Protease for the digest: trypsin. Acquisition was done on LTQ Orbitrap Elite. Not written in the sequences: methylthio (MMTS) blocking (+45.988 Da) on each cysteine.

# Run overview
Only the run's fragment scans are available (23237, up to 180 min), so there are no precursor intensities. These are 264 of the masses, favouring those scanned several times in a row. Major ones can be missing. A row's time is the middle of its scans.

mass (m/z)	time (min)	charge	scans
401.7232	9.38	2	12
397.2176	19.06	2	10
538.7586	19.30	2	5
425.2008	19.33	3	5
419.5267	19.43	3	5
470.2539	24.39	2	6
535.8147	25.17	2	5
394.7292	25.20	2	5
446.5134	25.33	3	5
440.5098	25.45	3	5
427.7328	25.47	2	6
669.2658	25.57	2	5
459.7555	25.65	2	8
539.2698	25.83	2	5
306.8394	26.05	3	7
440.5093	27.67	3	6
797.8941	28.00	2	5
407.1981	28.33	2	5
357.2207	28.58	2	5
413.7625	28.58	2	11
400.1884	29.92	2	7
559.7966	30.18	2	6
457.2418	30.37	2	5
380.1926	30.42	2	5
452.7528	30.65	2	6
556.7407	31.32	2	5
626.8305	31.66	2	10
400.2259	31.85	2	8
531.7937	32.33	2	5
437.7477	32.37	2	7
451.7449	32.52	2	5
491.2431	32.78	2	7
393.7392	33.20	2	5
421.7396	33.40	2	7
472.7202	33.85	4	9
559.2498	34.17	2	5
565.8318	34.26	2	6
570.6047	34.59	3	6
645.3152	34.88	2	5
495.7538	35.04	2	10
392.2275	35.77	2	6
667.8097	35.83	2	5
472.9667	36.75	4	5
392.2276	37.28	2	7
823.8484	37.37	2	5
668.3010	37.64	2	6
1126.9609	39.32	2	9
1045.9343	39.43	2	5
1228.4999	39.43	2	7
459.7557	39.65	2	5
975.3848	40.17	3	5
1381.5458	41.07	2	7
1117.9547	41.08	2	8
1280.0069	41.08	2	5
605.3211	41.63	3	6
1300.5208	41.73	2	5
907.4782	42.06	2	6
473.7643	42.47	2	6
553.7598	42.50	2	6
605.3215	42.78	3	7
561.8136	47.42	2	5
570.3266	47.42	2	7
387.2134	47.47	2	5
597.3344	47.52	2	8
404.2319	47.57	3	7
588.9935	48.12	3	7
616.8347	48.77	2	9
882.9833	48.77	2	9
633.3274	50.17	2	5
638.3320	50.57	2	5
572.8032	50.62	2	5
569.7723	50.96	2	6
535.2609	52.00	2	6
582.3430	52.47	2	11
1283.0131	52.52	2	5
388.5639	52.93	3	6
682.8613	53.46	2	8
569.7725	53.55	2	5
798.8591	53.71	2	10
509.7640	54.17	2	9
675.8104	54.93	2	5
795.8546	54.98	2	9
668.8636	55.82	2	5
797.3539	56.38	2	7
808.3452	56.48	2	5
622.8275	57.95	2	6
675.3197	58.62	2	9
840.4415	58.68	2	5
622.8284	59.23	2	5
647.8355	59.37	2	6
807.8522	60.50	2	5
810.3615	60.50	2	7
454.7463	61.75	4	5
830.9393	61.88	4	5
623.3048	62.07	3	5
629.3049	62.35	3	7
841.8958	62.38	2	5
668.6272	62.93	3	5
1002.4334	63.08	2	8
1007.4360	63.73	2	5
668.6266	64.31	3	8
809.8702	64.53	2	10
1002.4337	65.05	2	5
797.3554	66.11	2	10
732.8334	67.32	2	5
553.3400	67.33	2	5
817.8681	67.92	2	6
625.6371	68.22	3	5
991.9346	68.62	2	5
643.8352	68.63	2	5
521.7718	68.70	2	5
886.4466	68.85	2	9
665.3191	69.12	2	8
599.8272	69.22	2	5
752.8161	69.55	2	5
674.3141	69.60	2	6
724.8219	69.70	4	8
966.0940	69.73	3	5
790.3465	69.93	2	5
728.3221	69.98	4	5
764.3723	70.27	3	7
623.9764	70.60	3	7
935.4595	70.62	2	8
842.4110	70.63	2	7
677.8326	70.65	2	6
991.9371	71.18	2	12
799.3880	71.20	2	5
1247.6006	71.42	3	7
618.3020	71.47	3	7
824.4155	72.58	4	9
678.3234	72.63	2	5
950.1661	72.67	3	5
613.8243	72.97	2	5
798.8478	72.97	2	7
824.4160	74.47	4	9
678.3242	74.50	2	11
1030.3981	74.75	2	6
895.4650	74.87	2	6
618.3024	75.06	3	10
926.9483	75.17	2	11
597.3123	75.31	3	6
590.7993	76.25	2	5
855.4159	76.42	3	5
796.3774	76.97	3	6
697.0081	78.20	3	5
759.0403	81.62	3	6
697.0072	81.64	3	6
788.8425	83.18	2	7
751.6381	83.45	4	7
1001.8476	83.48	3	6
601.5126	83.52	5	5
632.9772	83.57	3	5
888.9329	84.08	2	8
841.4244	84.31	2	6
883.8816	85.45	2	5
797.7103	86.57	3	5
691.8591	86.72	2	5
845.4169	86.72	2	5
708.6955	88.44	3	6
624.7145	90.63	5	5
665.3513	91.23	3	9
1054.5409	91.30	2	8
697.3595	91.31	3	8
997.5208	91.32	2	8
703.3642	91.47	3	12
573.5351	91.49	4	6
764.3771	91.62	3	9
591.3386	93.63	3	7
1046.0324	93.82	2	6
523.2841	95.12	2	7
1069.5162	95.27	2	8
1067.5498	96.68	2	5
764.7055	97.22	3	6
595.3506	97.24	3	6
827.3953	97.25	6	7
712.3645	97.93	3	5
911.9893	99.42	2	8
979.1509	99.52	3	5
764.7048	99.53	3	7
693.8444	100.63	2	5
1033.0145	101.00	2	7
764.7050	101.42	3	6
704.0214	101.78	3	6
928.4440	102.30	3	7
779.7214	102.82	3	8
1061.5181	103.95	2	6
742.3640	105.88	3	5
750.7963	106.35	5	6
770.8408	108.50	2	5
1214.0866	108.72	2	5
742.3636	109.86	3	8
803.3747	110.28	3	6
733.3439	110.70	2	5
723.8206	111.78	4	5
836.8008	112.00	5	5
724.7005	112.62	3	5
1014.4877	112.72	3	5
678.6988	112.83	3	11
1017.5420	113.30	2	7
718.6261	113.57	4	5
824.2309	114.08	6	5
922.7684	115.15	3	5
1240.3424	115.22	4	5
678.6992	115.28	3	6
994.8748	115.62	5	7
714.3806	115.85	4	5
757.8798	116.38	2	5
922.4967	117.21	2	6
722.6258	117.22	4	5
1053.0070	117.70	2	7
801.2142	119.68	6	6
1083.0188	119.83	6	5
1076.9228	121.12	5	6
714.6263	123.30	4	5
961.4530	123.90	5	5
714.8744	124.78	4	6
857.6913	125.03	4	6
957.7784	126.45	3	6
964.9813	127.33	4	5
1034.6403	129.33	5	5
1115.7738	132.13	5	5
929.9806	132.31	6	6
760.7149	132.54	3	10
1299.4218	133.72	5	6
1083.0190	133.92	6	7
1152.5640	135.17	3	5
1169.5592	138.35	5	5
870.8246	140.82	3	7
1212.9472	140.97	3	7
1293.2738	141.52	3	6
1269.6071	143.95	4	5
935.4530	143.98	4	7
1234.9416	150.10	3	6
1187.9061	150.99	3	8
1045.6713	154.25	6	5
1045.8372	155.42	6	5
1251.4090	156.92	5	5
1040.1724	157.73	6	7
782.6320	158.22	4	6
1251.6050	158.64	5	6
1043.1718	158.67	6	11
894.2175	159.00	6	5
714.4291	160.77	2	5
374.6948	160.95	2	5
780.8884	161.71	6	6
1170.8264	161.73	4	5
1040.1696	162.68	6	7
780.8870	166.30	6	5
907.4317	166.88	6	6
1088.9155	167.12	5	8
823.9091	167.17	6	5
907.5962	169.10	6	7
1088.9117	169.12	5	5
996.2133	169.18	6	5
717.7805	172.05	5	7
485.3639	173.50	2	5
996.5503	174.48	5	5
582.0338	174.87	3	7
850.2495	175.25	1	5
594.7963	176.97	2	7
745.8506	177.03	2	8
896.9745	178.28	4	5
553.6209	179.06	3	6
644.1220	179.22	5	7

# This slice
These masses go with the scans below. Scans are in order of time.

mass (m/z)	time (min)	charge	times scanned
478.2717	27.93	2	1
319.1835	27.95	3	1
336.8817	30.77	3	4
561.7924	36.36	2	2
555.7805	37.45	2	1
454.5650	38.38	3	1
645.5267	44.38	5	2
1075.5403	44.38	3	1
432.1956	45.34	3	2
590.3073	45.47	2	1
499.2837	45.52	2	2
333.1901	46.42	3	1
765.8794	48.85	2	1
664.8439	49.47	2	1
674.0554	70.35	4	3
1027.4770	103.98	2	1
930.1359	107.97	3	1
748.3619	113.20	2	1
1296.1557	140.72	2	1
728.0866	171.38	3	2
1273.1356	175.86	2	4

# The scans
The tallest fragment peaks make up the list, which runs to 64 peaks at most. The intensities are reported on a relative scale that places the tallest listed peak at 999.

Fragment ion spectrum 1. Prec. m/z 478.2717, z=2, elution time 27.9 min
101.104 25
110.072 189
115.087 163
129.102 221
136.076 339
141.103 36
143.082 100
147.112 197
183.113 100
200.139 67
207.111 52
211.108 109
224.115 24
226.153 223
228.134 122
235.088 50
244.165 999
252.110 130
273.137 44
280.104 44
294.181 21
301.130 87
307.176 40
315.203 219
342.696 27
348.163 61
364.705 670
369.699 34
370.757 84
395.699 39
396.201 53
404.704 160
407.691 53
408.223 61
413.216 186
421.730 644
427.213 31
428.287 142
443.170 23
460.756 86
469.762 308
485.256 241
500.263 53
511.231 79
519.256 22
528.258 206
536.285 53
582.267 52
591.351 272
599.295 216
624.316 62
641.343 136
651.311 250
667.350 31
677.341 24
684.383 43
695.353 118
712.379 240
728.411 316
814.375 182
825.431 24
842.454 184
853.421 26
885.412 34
Possible sequences:
  INHYLAPK (confidence 0.99)
Assignments: 110.072 (imm(H)), 129.102 (y1-H2O), 136.076 (imm(Y)), 147.112 (y1), 200.139 (a2), 211.108 (b2-NH3), 224.115 (int NH-CO), 228.134 (b2), 244.165 (y2), 252.110 (int NH), 273.137 (int HY-CO), 301.130 (int HY), 315.203 (y3), 348.163 (b3-NH3), 364.705 (y6²⁺), 413.216 (y7-NH3²⁺), 421.730 (y7²⁺), 428.287 (y4), 469.762 (p-NH3²⁺), 500.263 (a4), 511.231 (b4-NH3), 528.258 (b4), 591.351 (y5), 624.316 (b5-NH3), 641.343 (b5), 684.383 (a6), 695.353 (b6-NH3), 712.379 (b6), 728.411 (y6), 825.431 (y7-NH3), 842.454 (y7)

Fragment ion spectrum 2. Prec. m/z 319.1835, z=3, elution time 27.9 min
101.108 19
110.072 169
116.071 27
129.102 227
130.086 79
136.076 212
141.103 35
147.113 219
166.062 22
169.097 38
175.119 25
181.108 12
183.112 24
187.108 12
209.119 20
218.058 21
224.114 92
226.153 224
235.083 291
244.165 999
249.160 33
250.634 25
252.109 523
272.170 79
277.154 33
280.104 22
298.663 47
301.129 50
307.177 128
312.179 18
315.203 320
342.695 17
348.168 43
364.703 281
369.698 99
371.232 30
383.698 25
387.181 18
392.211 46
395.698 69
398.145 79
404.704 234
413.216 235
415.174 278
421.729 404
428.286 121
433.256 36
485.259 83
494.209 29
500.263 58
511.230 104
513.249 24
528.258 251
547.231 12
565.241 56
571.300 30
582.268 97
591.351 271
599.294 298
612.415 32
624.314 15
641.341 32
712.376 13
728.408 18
Same neutral mass as scan 1, at another charge and at about the same time. Recurring here: scan 1's b6, y1, y2, y3, y4, y5, y6 and y7²⁺.
Possible sequences:
  INHYLAPK (confidence 0.99)
Assignments: 101.108 (imm(K)), 110.072 (imm(H)), 129.102 (y1-H2O), 130.086 (y1-NH3), 136.076 (imm(Y)), 141.103 (int AP-CO), 147.113 (y1), 169.097 (int AP), 224.114 (int NH-CO), 226.153 (y2-H2O), 244.165 (y2), 249.160 (int YL-CO), 252.109 (int NH), 277.154 (int YL), 301.129 (int HY), 315.203 (y3), 348.168 (b3-NH3), 413.216 (y7-NH3²⁺), 415.174 (int NHY), 421.729 (y7²⁺), 428.286 (y4), 500.263 (a4), 511.230 (b4-NH3), 528.258 (b4), 591.351 (y5), 624.314 (b5-NH3), 641.341 (b5), 712.376 (b6), 728.408 (y6)

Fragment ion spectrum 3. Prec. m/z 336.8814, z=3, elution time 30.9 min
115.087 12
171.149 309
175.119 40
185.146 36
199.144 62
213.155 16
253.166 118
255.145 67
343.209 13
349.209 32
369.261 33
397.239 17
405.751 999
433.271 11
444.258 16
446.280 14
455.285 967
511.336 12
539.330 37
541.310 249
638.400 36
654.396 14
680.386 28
Possible sequences:
  VVLRPTAPR (confidence 0.99)
Assignments: 171.149 (a2), 175.119 (y1), 199.144 (b2), 255.145 (y2-NH3), 343.209 (y3), 349.209 (y6²⁺), 369.261 (int VLR), 397.239 (y7-NH3²⁺), 405.751 (y7²⁺), 444.258 (y4), 446.280 (y8-H2O²⁺), 455.285 (y8²⁺), 541.310 (y5), 680.386 (y6-NH3)

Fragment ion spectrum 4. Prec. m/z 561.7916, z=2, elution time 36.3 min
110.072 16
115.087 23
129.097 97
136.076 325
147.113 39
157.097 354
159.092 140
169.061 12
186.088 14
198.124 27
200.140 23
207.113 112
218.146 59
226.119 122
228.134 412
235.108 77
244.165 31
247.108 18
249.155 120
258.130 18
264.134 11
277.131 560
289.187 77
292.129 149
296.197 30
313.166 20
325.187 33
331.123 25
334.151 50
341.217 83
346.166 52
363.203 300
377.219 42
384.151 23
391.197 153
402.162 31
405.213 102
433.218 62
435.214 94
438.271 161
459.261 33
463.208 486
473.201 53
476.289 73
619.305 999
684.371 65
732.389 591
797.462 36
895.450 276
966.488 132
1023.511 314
Possible sequences:
  VGAYIGSADAAK (confidence 0.99)
Assignments: 136.076 (imm(Y)), 147.113 (y1), 157.097 (b2), 200.140 (a3), 207.113 (int AY-CO), 228.134 (b3), 235.108 (int AY), 289.187 (y3), 292.129 (int GAY), 331.123 (int GSAD), 363.203 (a4), 391.197 (b4), 405.213 (int GAYI), 619.305 (y7), 732.389 (y8), 895.450 (y9), 966.488 (y10), 1023.511 (y11)

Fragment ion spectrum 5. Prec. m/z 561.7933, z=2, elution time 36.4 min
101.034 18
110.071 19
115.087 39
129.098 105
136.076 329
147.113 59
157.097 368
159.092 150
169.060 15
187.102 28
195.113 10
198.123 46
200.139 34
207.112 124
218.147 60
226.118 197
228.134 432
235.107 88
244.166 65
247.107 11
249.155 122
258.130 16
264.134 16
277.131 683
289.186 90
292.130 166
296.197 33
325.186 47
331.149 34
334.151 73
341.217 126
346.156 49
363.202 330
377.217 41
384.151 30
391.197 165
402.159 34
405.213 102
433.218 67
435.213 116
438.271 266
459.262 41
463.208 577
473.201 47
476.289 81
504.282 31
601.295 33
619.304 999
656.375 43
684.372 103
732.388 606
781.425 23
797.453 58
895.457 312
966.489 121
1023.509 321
The same precursor as scan 4 and at about the same time. Recurring here: that scan's b4, y1, y3, y7, y8, y9, y10 and y11.
Possible sequences:
  VGAYIGSADAAK (confidence 0.99)
Assignments: 136.076 (imm(Y)), 147.113 (y1), 157.097 (b2), 200.139 (a3), 207.112 (int AY-CO), 218.147 (y2), 228.134 (b3), 235.107 (int AY), 289.186 (y3), 292.130 (int GAY), 363.202 (a4), 391.197 (b4), 405.213 (int GAYI), 476.289 (a5), 504.282 (b5), 601.295 (y7-H2O), 619.304 (y7), 732.388 (y8), 895.457 (y9), 966.489 (y10), 1023.509 (y11)

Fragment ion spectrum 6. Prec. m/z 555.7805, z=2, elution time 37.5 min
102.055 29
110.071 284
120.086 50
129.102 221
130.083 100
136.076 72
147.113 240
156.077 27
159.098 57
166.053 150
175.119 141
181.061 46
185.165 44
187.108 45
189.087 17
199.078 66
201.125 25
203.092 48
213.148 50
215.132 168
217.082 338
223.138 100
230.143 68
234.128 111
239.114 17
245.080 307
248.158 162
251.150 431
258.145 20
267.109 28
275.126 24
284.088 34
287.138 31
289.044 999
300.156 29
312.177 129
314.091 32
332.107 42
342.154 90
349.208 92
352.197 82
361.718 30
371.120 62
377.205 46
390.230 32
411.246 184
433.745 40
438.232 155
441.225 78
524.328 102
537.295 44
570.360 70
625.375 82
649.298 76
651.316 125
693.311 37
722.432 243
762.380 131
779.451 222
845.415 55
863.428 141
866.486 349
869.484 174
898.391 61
Possible sequences:
  DESGPTIVHR (confidence 0.99)
Assignments: 102.055 (imm(E)), 110.071 (imm(H)), 175.119 (y1), 217.082 (a2), 245.080 (b2), 312.177 (y2), 332.107 (b3), 361.718 (y6²⁺), 371.120 (b4-H2O), 390.230 (y7²⁺), 411.246 (y3), 433.745 (y8²⁺), 524.328 (y4), 625.375 (y5), 722.432 (y6), 779.451 (y7), 866.486 (y8)

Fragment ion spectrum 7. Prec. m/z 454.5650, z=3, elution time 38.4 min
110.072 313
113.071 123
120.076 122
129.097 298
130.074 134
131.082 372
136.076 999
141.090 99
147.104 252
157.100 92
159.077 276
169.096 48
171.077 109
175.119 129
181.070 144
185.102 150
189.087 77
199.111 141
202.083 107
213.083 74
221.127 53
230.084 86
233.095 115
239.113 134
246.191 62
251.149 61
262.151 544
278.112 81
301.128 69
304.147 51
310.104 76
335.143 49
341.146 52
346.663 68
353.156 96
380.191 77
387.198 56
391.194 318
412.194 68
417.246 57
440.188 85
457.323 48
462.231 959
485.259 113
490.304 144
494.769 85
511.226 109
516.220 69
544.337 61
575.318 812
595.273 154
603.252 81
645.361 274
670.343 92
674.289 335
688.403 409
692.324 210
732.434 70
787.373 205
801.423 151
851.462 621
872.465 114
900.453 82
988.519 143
Possible sequences:
  ASNTHYILAESR (confidence 0.99)
Assignments: 110.072 (imm(H)), 131.082 (a2), 136.076 (imm(Y)), 159.077 (b2), 175.119 (y1), 202.083 (int SN), 239.113 (int TH), 262.151 (y2), 301.128 (int HY), 353.156 (int NTH), 391.194 (y3), 440.188 (int SNTH), 462.231 (y4), 494.769 (y8²⁺), 511.226 (b5), 516.220 (int NTHY), 575.318 (y5), 674.289 (b6), 688.403 (y6), 787.373 (b7), 851.462 (y7), 872.465 (a8), 900.453 (b8), 988.519 (y8)

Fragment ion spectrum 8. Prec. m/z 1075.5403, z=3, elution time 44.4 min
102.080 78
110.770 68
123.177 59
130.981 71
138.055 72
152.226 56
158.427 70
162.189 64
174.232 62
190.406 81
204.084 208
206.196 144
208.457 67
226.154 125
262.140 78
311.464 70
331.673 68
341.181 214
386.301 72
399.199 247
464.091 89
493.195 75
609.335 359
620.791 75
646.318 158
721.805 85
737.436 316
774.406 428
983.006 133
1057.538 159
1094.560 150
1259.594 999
Possible sequences:
  KPDTGFKPADSDPAIKENAFNQDKPIHDK selected as M+1 (confidence 0.90)
Assignments: 226.154 (b2), 262.140 (y2), 341.181 (b3), 399.199 (y3), 609.335 (y5), 646.318 (b6), 737.436 (y6), 774.406 (b7), 983.006 (y17²⁺), 1057.538 (b10), 1094.560 (y9), 1259.594 (b12)

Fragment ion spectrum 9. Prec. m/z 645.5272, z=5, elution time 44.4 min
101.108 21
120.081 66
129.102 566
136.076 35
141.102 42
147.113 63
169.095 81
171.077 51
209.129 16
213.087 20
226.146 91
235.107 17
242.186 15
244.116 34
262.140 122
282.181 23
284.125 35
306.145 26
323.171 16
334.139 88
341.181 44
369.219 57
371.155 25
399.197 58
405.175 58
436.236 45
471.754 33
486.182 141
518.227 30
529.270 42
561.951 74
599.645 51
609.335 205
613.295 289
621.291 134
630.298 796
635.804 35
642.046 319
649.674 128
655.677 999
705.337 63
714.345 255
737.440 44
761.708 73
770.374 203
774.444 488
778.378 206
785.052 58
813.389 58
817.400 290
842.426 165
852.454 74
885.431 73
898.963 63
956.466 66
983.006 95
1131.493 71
Possible sequences:
  KPDTGFKPADSDPAIKENAFNQDKPIHDK (confidence 0.98)
Assignments: 101.108 (a1), 120.081 (imm(F)), 129.102 (y1-H2O), 141.102 (int PA-CO), 147.113 (y1), 169.095 (int PA), 209.129 (b2-NH3), 213.087 (int PD), 242.186 (int IK), 262.140 (y2), 282.181 (int PAI), 284.125 (int PAD), 306.145 (int TGF), 323.171 (b3-H2O), 341.181 (b3), 369.219 (y6²⁺), 371.155 (int PDTG), 399.197 (y3), 436.236 (b8²⁺), 471.754 (b9²⁺), 486.182 (int PADSD), 518.227 (int PDTGF), 529.270 (b10²⁺), 561.951 (y14³⁺), 599.645 (y15³⁺), 609.335 (y5), 621.291 (b12-H2O²⁺), 630.298 (b12²⁺), 655.677 (y17³⁺), 705.337 (b14-H2O²⁺), 714.345 (b14²⁺), 737.440 (y6), 778.378 (y13²⁺), 785.052 (y21³⁺), 817.400 (y22³⁺), 842.426 (y14²⁺), 852.454 (y7), 898.963 (y15²⁺), 956.466 (b18²⁺), 983.006 (y17²⁺)

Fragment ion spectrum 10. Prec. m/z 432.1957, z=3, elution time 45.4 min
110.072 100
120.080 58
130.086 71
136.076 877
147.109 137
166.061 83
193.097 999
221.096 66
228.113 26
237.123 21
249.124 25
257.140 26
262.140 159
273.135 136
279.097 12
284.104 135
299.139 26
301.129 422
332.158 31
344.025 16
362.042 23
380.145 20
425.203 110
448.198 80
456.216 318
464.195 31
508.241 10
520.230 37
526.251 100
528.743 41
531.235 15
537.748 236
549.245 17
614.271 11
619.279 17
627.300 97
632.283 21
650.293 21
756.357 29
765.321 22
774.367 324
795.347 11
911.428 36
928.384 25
Possible sequences:
  GYYHFTTYDK (confidence 0.99)
Assignments: 110.072 (imm(H)), 120.080 (imm(F)), 130.086 (y1-NH3), 136.076 (imm(Y)), 193.097 (a2), 249.124 (int FT), 262.140 (y2), 273.135 (int YH-CO), 279.097 (int YD), 301.129 (int YH), 380.145 (int TYD), 425.203 (y3), 448.198 (int YHF), 456.216 (y7²⁺), 464.195 (int YYH), 508.241 (y4-H2O), 526.251 (y4), 528.743 (y8-H2O²⁺), 537.748 (y8²⁺), 549.245 (int YHFT), 619.279 (y9²⁺), 627.300 (y5), 756.357 (y6-H2O), 774.367 (y6), 911.428 (y7)

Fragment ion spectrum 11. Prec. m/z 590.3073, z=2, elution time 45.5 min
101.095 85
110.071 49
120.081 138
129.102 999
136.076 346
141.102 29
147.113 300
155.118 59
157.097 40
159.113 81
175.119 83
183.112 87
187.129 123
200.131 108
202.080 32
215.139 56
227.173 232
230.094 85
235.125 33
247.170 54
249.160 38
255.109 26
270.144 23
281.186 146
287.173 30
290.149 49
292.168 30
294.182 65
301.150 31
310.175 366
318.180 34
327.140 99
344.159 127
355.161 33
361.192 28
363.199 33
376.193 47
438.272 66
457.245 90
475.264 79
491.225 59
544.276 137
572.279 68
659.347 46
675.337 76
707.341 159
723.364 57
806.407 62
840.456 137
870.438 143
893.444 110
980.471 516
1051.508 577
Possible sequences:
  KASSVYSFYK (confidence 0.99)
Assignments: 120.081 (imm(F)), 129.102 (y1-H2O), 136.076 (imm(Y)), 147.113 (y1), 183.112 (b2-NH3), 270.144 (b3-NH3), 287.173 (b3), 292.168 (y2-H2O), 310.175 (y2), 457.245 (y3), 544.276 (y4), 707.341 (y5), 723.364 (b7), 806.407 (y6), 870.438 (b8), 893.444 (y7), 980.471 (y8), 1051.508 (y9)

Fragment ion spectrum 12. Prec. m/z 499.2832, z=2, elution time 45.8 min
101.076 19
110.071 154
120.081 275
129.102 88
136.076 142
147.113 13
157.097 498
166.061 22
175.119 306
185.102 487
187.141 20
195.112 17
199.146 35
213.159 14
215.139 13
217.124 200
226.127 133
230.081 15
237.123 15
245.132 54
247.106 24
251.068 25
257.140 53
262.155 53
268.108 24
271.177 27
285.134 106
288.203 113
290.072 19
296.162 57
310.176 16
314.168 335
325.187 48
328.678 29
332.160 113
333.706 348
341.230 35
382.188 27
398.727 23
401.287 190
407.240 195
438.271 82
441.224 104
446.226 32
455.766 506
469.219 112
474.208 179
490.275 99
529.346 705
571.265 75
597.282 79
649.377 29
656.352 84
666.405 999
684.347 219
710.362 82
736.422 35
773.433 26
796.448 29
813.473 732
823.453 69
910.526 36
Possible sequences:
  SPFHQLIR (confidence 0.99)
Assignments: 110.071 (imm(H)), 120.081 (imm(F)), 157.097 (a2), 175.119 (y1), 257.140 (int FH-CO), 271.177 (y2-NH3), 285.134 (int FH), 288.203 (y2), 332.160 (b3), 333.706 (y5²⁺), 382.188 (int PFH), 398.727 (y6-NH3²⁺), 401.287 (y3), 407.240 (y6²⁺), 441.224 (a4), 455.766 (y7²⁺), 469.219 (b4), 490.275 (p-H2O²⁺), 529.346 (y4), 597.282 (b5), 649.377 (y5-NH3), 666.405 (y5), 710.362 (b6), 796.448 (y6-NH3), 813.473 (y6), 823.453 (b7), 910.526 (y7)

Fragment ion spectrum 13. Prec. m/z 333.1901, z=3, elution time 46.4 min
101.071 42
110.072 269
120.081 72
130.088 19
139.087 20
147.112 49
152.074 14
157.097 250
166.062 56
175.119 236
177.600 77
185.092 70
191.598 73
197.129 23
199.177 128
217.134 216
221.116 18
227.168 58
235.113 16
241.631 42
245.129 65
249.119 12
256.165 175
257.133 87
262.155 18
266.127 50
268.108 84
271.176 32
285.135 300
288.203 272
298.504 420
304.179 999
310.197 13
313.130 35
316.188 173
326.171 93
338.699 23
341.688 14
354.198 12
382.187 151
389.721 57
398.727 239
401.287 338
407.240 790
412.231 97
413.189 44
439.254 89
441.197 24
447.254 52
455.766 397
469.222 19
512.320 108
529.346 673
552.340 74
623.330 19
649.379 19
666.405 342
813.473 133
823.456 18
The same neutral mass as scan 12, at another charge. The peaks in common include that scan's y1, y2, y3, y4, y5, y6, y6²⁺ and y7²⁺.
Possible sequences:
  SPFHQLIR (confidence 0.99)
Assignments: 101.071 (imm(Q)), 110.072 (imm(H)), 120.081 (imm(F)), 157.097 (a2), 175.119 (y1), 185.092 (b2), 217.134 (int PF-CO), 235.113 (b4²⁺), 245.129 (int PF), 266.127 (int HQ), 271.176 (y2-NH3), 285.135 (int FH), 288.203 (y2), 304.179 (y7³⁺), 382.187 (int PFH), 398.727 (y6-NH3²⁺), 401.287 (y3), 407.240 (y6²⁺), 412.231 (b7²⁺), 447.254 (y7-NH3²⁺), 455.766 (y7²⁺), 469.222 (b4), 512.320 (y4-NH3), 529.346 (y4), 623.330 (int PFHQL), 649.379 (y5-NH3), 666.405 (y5), 813.473 (y6)

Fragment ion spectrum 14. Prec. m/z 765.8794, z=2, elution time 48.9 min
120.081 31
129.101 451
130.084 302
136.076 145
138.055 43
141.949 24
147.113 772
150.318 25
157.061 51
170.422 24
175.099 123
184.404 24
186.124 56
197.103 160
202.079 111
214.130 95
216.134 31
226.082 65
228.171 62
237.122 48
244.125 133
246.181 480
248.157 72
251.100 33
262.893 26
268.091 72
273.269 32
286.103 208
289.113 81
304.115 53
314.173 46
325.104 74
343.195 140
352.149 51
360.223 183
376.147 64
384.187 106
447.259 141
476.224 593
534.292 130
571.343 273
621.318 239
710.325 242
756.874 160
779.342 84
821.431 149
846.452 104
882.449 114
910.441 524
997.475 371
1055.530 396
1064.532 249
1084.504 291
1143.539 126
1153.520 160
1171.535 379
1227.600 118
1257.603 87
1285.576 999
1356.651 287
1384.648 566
Possible sequences:
  GRFDYASLSSSNVK (confidence 0.99)
Assignments: 120.081 (imm(F)), 129.101 (y1-H2O), 130.084 (y1-NH3), 136.076 (imm(Y)), 147.113 (y1), 197.103 (b2-NH3), 214.130 (b2), 228.171 (y2-H2O), 246.181 (y2), 289.113 (int SSN), 343.195 (y3-NH3), 360.223 (y3), 376.147 (int SSSN), 447.259 (y4), 476.224 (b4), 534.292 (y5), 621.318 (y6), 710.325 (b6), 756.874 (p-H2O²⁺), 779.342 (b7-H2O), 821.431 (y8), 882.449 (a8), 910.441 (b8), 997.475 (b9), 1055.530 (y10), 1084.504 (b10), 1143.539 (a11), 1153.520 (b11-H2O), 1171.535 (b11), 1285.576 (b12), 1356.651 (a13), 1384.648 (b13)

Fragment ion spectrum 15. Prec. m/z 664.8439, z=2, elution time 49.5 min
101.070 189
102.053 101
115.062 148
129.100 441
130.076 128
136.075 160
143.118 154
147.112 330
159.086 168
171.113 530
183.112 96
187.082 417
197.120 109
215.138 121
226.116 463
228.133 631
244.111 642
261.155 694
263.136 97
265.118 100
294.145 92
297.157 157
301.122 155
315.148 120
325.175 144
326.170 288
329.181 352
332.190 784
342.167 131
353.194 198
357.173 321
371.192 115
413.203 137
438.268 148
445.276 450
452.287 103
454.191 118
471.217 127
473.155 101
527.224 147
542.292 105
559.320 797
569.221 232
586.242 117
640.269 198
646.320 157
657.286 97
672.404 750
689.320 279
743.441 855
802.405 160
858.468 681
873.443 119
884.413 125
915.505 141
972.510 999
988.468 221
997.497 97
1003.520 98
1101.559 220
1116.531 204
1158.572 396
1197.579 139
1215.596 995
Possible sequences:
  LGGENDALNLANK (confidence 0.99)
Assignments: 143.118 (a2), 147.112 (y1), 171.113 (b2), 228.133 (b3), 261.155 (y2), 329.181 (a4), 332.190 (y3), 357.173 (b4), 445.276 (y4), 454.191 (b5-NH3), 471.217 (b5), 542.292 (y5-NH3), 559.320 (y5), 569.221 (b6-NH3), 586.242 (b6), 657.286 (b7), 672.404 (y6), 743.441 (y7), 858.468 (y8), 884.413 (b9), 972.510 (y9), 997.497 (b10), 1101.559 (y10), 1158.572 (y11), 1197.579 (y12-H2O), 1215.596 (y12)

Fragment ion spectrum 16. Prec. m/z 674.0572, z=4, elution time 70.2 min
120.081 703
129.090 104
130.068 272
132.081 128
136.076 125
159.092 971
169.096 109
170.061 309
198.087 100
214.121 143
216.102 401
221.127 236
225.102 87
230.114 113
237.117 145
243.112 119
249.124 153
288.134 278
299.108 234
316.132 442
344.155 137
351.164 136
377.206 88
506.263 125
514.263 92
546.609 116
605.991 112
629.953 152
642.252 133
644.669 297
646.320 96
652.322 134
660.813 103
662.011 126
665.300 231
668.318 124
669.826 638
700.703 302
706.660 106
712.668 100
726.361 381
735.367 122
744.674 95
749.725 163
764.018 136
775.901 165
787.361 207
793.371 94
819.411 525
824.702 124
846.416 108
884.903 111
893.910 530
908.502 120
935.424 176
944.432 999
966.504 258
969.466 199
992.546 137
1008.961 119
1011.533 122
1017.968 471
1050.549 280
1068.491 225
Possible sequences:
  WEAGNTFTCSVLHEGLHNHHTEK (confidence 0.99)
Assignments: 120.081 (imm(F)), 130.068 (y2-NH3²⁺), 159.092 (imm(W)), 249.124 (y4-NH3²⁺), 288.134 (a2), 316.132 (b2), 344.155 (int AGNT), 377.206 (y3), 514.263 (y4), 546.609 (y14³⁺), 629.953 (y16³⁺), 642.252 (b6-NH3), 660.813 (y11-H2O²⁺), 669.826 (y11²⁺), 712.668 (y18³⁺), 726.361 (y12²⁺), 775.901 (y13²⁺), 793.371 (y21³⁺), 819.411 (y14²⁺), 884.903 (y15-H2O²⁺), 893.910 (y15²⁺), 935.424 (y16-H2O²⁺), 944.432 (y16²⁺), 1008.961 (y17-H2O²⁺), 1017.968 (y17²⁺), 1068.491 (y18²⁺)

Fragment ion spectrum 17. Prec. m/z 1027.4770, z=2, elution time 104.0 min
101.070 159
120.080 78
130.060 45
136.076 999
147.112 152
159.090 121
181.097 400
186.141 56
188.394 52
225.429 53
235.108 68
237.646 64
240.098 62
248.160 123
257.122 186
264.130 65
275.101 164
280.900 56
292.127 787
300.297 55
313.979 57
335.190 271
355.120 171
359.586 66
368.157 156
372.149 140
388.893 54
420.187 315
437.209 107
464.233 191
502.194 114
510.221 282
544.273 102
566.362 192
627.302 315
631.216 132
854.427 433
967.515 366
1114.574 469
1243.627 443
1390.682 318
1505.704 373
Possible sequences:
  YQQQDFEFLNLYESTK selected as M+1 (confidence 0.80)
  YQQQ[Deamidated]DFEFLNLYESTK (confidence 0.10)
Assignments for the first candidate: 101.070 (imm(Q)), 120.080 (imm(F)), 136.076 (imm(Y)), 147.112 (y1), 248.160 (y2), 257.122 (int QQ), 264.130 (a2), 275.101 (b2-NH3), 292.127 (b2), 335.190 (y3), 372.149 (int QQD), 420.187 (b3), 464.233 (y4), 627.302 (y5), 854.427 (y7), 967.515 (y8), 1114.574 (y9), 1243.627 (y10), 1390.682 (y11), 1505.704 (y12)

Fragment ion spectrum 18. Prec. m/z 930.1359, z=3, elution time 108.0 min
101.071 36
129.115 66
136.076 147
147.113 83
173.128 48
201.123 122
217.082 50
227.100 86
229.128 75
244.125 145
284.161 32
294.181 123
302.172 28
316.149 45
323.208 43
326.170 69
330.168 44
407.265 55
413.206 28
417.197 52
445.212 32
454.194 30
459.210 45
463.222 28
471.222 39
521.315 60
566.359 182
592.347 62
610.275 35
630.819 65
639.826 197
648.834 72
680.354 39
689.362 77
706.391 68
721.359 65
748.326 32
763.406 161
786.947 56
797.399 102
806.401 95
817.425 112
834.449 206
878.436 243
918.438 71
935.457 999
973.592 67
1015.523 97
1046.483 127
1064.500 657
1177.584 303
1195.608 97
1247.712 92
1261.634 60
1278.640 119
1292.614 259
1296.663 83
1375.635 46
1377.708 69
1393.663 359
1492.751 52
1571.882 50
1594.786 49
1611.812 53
Possible sequences:
  QDGGIIHLPTYTVTDLEGN[Deamidated]GNANLFK (confidence 0.90)
Assignments: 101.071 (a1), 136.076 (imm(Y)), 147.113 (y1), 173.128 (int TV-CO), 201.123 (int TV), 217.082 (int TD), 284.161 (int TVT-H2O), 294.181 (y2), 302.172 (int TVT), 316.149 (int VTD), 330.168 (int TDL), 407.265 (y3), 417.197 (int TVTD), 454.194 (b5-NH3), 459.210 (int TDLE), 463.222 (int PTYT), 471.222 (b5), 521.315 (y4), 592.347 (y5), 639.826 (b12-H2O²⁺), 648.834 (b12²⁺), 689.362 (y6-NH3), 706.391 (y6), 721.359 (b7), 763.406 (y7), 797.399 (y15²⁺), 806.401 (b15²⁺), 817.425 (b8-NH3), 834.449 (b8), 878.436 (y8), 918.438 (y9-NH3), 935.457 (y9), 1015.523 (b10-NH3), 1046.483 (y10-H2O), 1064.500 (y10), 1177.584 (y11), 1195.608 (b11), 1278.640 (b12-H2O), 1292.614 (y12), 1296.663 (b12), 1375.635 (y13-H2O), 1377.708 (b13-H2O), 1393.663 (y13), 1492.751 (y14), 1594.786 (b15-NH3), 1611.812 (b15)

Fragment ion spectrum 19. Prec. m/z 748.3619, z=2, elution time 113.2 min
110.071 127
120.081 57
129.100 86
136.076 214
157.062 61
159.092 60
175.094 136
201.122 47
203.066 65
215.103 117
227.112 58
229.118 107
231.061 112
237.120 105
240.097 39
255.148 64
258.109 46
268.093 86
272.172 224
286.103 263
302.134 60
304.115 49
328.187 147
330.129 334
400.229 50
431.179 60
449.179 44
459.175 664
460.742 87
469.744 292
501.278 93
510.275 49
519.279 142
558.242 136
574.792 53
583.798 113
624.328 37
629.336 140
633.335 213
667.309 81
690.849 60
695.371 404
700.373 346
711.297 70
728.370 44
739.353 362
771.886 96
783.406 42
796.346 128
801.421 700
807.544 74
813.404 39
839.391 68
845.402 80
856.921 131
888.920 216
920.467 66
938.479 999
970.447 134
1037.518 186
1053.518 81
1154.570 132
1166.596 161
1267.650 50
Possible sequences:
  DDVEVHTAQTQPR (confidence 0.99)
Assignments: 110.071 (imm(H)), 201.122 (int VE-CO), 203.066 (a2), 215.103 (int DV), 229.118 (int VE), 231.061 (b2), 255.148 (y2-NH3), 272.172 (y2), 302.134 (a3), 328.187 (int VEV), 330.129 (b3), 400.229 (y3), 431.179 (a4), 459.175 (b4), 460.742 (y8-H2O²⁺), 469.744 (y8²⁺), 501.278 (y4), 510.275 (y9-H2O²⁺), 519.279 (y9²⁺), 558.242 (b5), 574.792 (y10-H2O²⁺), 583.798 (y10²⁺), 624.328 (y11-H2O²⁺), 629.336 (y5), 633.335 (y11²⁺), 690.849 (y12²⁺), 700.373 (y6), 739.353 (p-H2O²⁺), 783.406 (y7-H2O), 796.346 (b7), 801.421 (y7), 920.467 (y8-H2O), 938.479 (y8), 1166.596 (y10)

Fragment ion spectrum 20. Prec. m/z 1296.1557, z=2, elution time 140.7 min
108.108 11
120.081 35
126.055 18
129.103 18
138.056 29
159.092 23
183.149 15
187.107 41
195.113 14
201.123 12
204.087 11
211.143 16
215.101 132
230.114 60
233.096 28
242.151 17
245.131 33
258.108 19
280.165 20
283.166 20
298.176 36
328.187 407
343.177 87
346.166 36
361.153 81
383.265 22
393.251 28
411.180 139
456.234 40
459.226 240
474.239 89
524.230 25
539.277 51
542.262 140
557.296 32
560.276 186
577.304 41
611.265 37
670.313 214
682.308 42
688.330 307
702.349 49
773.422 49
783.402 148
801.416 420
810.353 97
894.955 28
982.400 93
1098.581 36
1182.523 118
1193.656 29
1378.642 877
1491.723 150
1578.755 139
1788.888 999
Possible sequences:
  DILMTQTPLSLPVSLGDQASISCR (confidence 0.90)
Assignments: 183.149 (int PL-CO), 187.107 (int VS), 201.123 (a2), 211.143 (int PL), 230.114 (int TQ), 233.096 (int MT), 245.131 (int LM), 280.165 (int PLS-H2O), 298.176 (int PLS), 361.153 (int MTQ), 474.239 (int LMTQ), 524.230 (y4), 611.265 (y5), 682.308 (y6), 702.349 (b6), 810.353 (y7), 894.955 (y17²⁺), 982.400 (y9), 1182.523 (y11), 1378.642 (y13), 1491.723 (y14), 1578.755 (y15), 1788.888 (y17)

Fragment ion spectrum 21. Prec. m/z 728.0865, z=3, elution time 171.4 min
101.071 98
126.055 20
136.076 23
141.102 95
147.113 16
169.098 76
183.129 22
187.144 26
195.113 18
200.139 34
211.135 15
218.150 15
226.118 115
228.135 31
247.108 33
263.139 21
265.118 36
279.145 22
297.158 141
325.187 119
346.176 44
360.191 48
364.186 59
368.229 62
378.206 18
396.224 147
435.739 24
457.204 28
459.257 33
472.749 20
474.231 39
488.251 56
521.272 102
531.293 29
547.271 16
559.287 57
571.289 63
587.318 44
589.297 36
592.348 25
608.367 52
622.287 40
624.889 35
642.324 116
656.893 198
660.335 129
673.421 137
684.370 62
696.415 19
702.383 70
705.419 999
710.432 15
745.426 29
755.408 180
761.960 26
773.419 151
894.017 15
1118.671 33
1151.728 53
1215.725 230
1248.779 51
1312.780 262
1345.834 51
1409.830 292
Possible sequences: no reliable match

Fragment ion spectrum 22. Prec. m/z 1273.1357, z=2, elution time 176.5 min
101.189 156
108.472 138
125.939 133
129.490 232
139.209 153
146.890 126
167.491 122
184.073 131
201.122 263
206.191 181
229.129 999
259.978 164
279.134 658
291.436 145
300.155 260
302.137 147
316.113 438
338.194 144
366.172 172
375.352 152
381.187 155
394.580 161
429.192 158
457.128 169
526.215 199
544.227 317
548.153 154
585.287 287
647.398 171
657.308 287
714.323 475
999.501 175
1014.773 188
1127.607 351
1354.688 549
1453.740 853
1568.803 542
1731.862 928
Possible sequences: unidentified

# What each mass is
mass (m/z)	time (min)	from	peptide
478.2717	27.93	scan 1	INHYLAPK
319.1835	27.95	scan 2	INHYLAPK
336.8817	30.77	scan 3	VVLRPTAPR
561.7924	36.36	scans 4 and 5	VGAYIGSADAAK
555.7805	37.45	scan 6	DESGPTIVHR
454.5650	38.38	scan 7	ASNTHYILAESR
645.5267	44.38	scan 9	KPDTGFKPADSDPAIKENAFNQDKPIHDK
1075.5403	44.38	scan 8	KPDTGFKPADSDPAIKENAFNQDKPIHDK selected as M+1
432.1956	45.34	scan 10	GYYHFTTYDK
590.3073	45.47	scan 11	KASSVYSFYK
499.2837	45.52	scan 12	SPFHQLIR
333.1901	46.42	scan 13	SPFHQLIR
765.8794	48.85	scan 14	GRFDYASLSSSNVK
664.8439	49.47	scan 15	LGGENDALNLANK
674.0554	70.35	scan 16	WEAGNTFTCSVLHEGLHNHHTEK
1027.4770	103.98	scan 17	YQQQDFEFLNLYESTK selected as M+1 (uncertain)
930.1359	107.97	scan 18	QDGGIIHLPTYTVTDLEGN[Deamidated]GNANLFK
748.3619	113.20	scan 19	DDVEVHTAQTQPR
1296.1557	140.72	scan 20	DILMTQTPLSLPVSLGDQASISCR
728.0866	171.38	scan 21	unlabelled
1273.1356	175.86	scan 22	unlabelled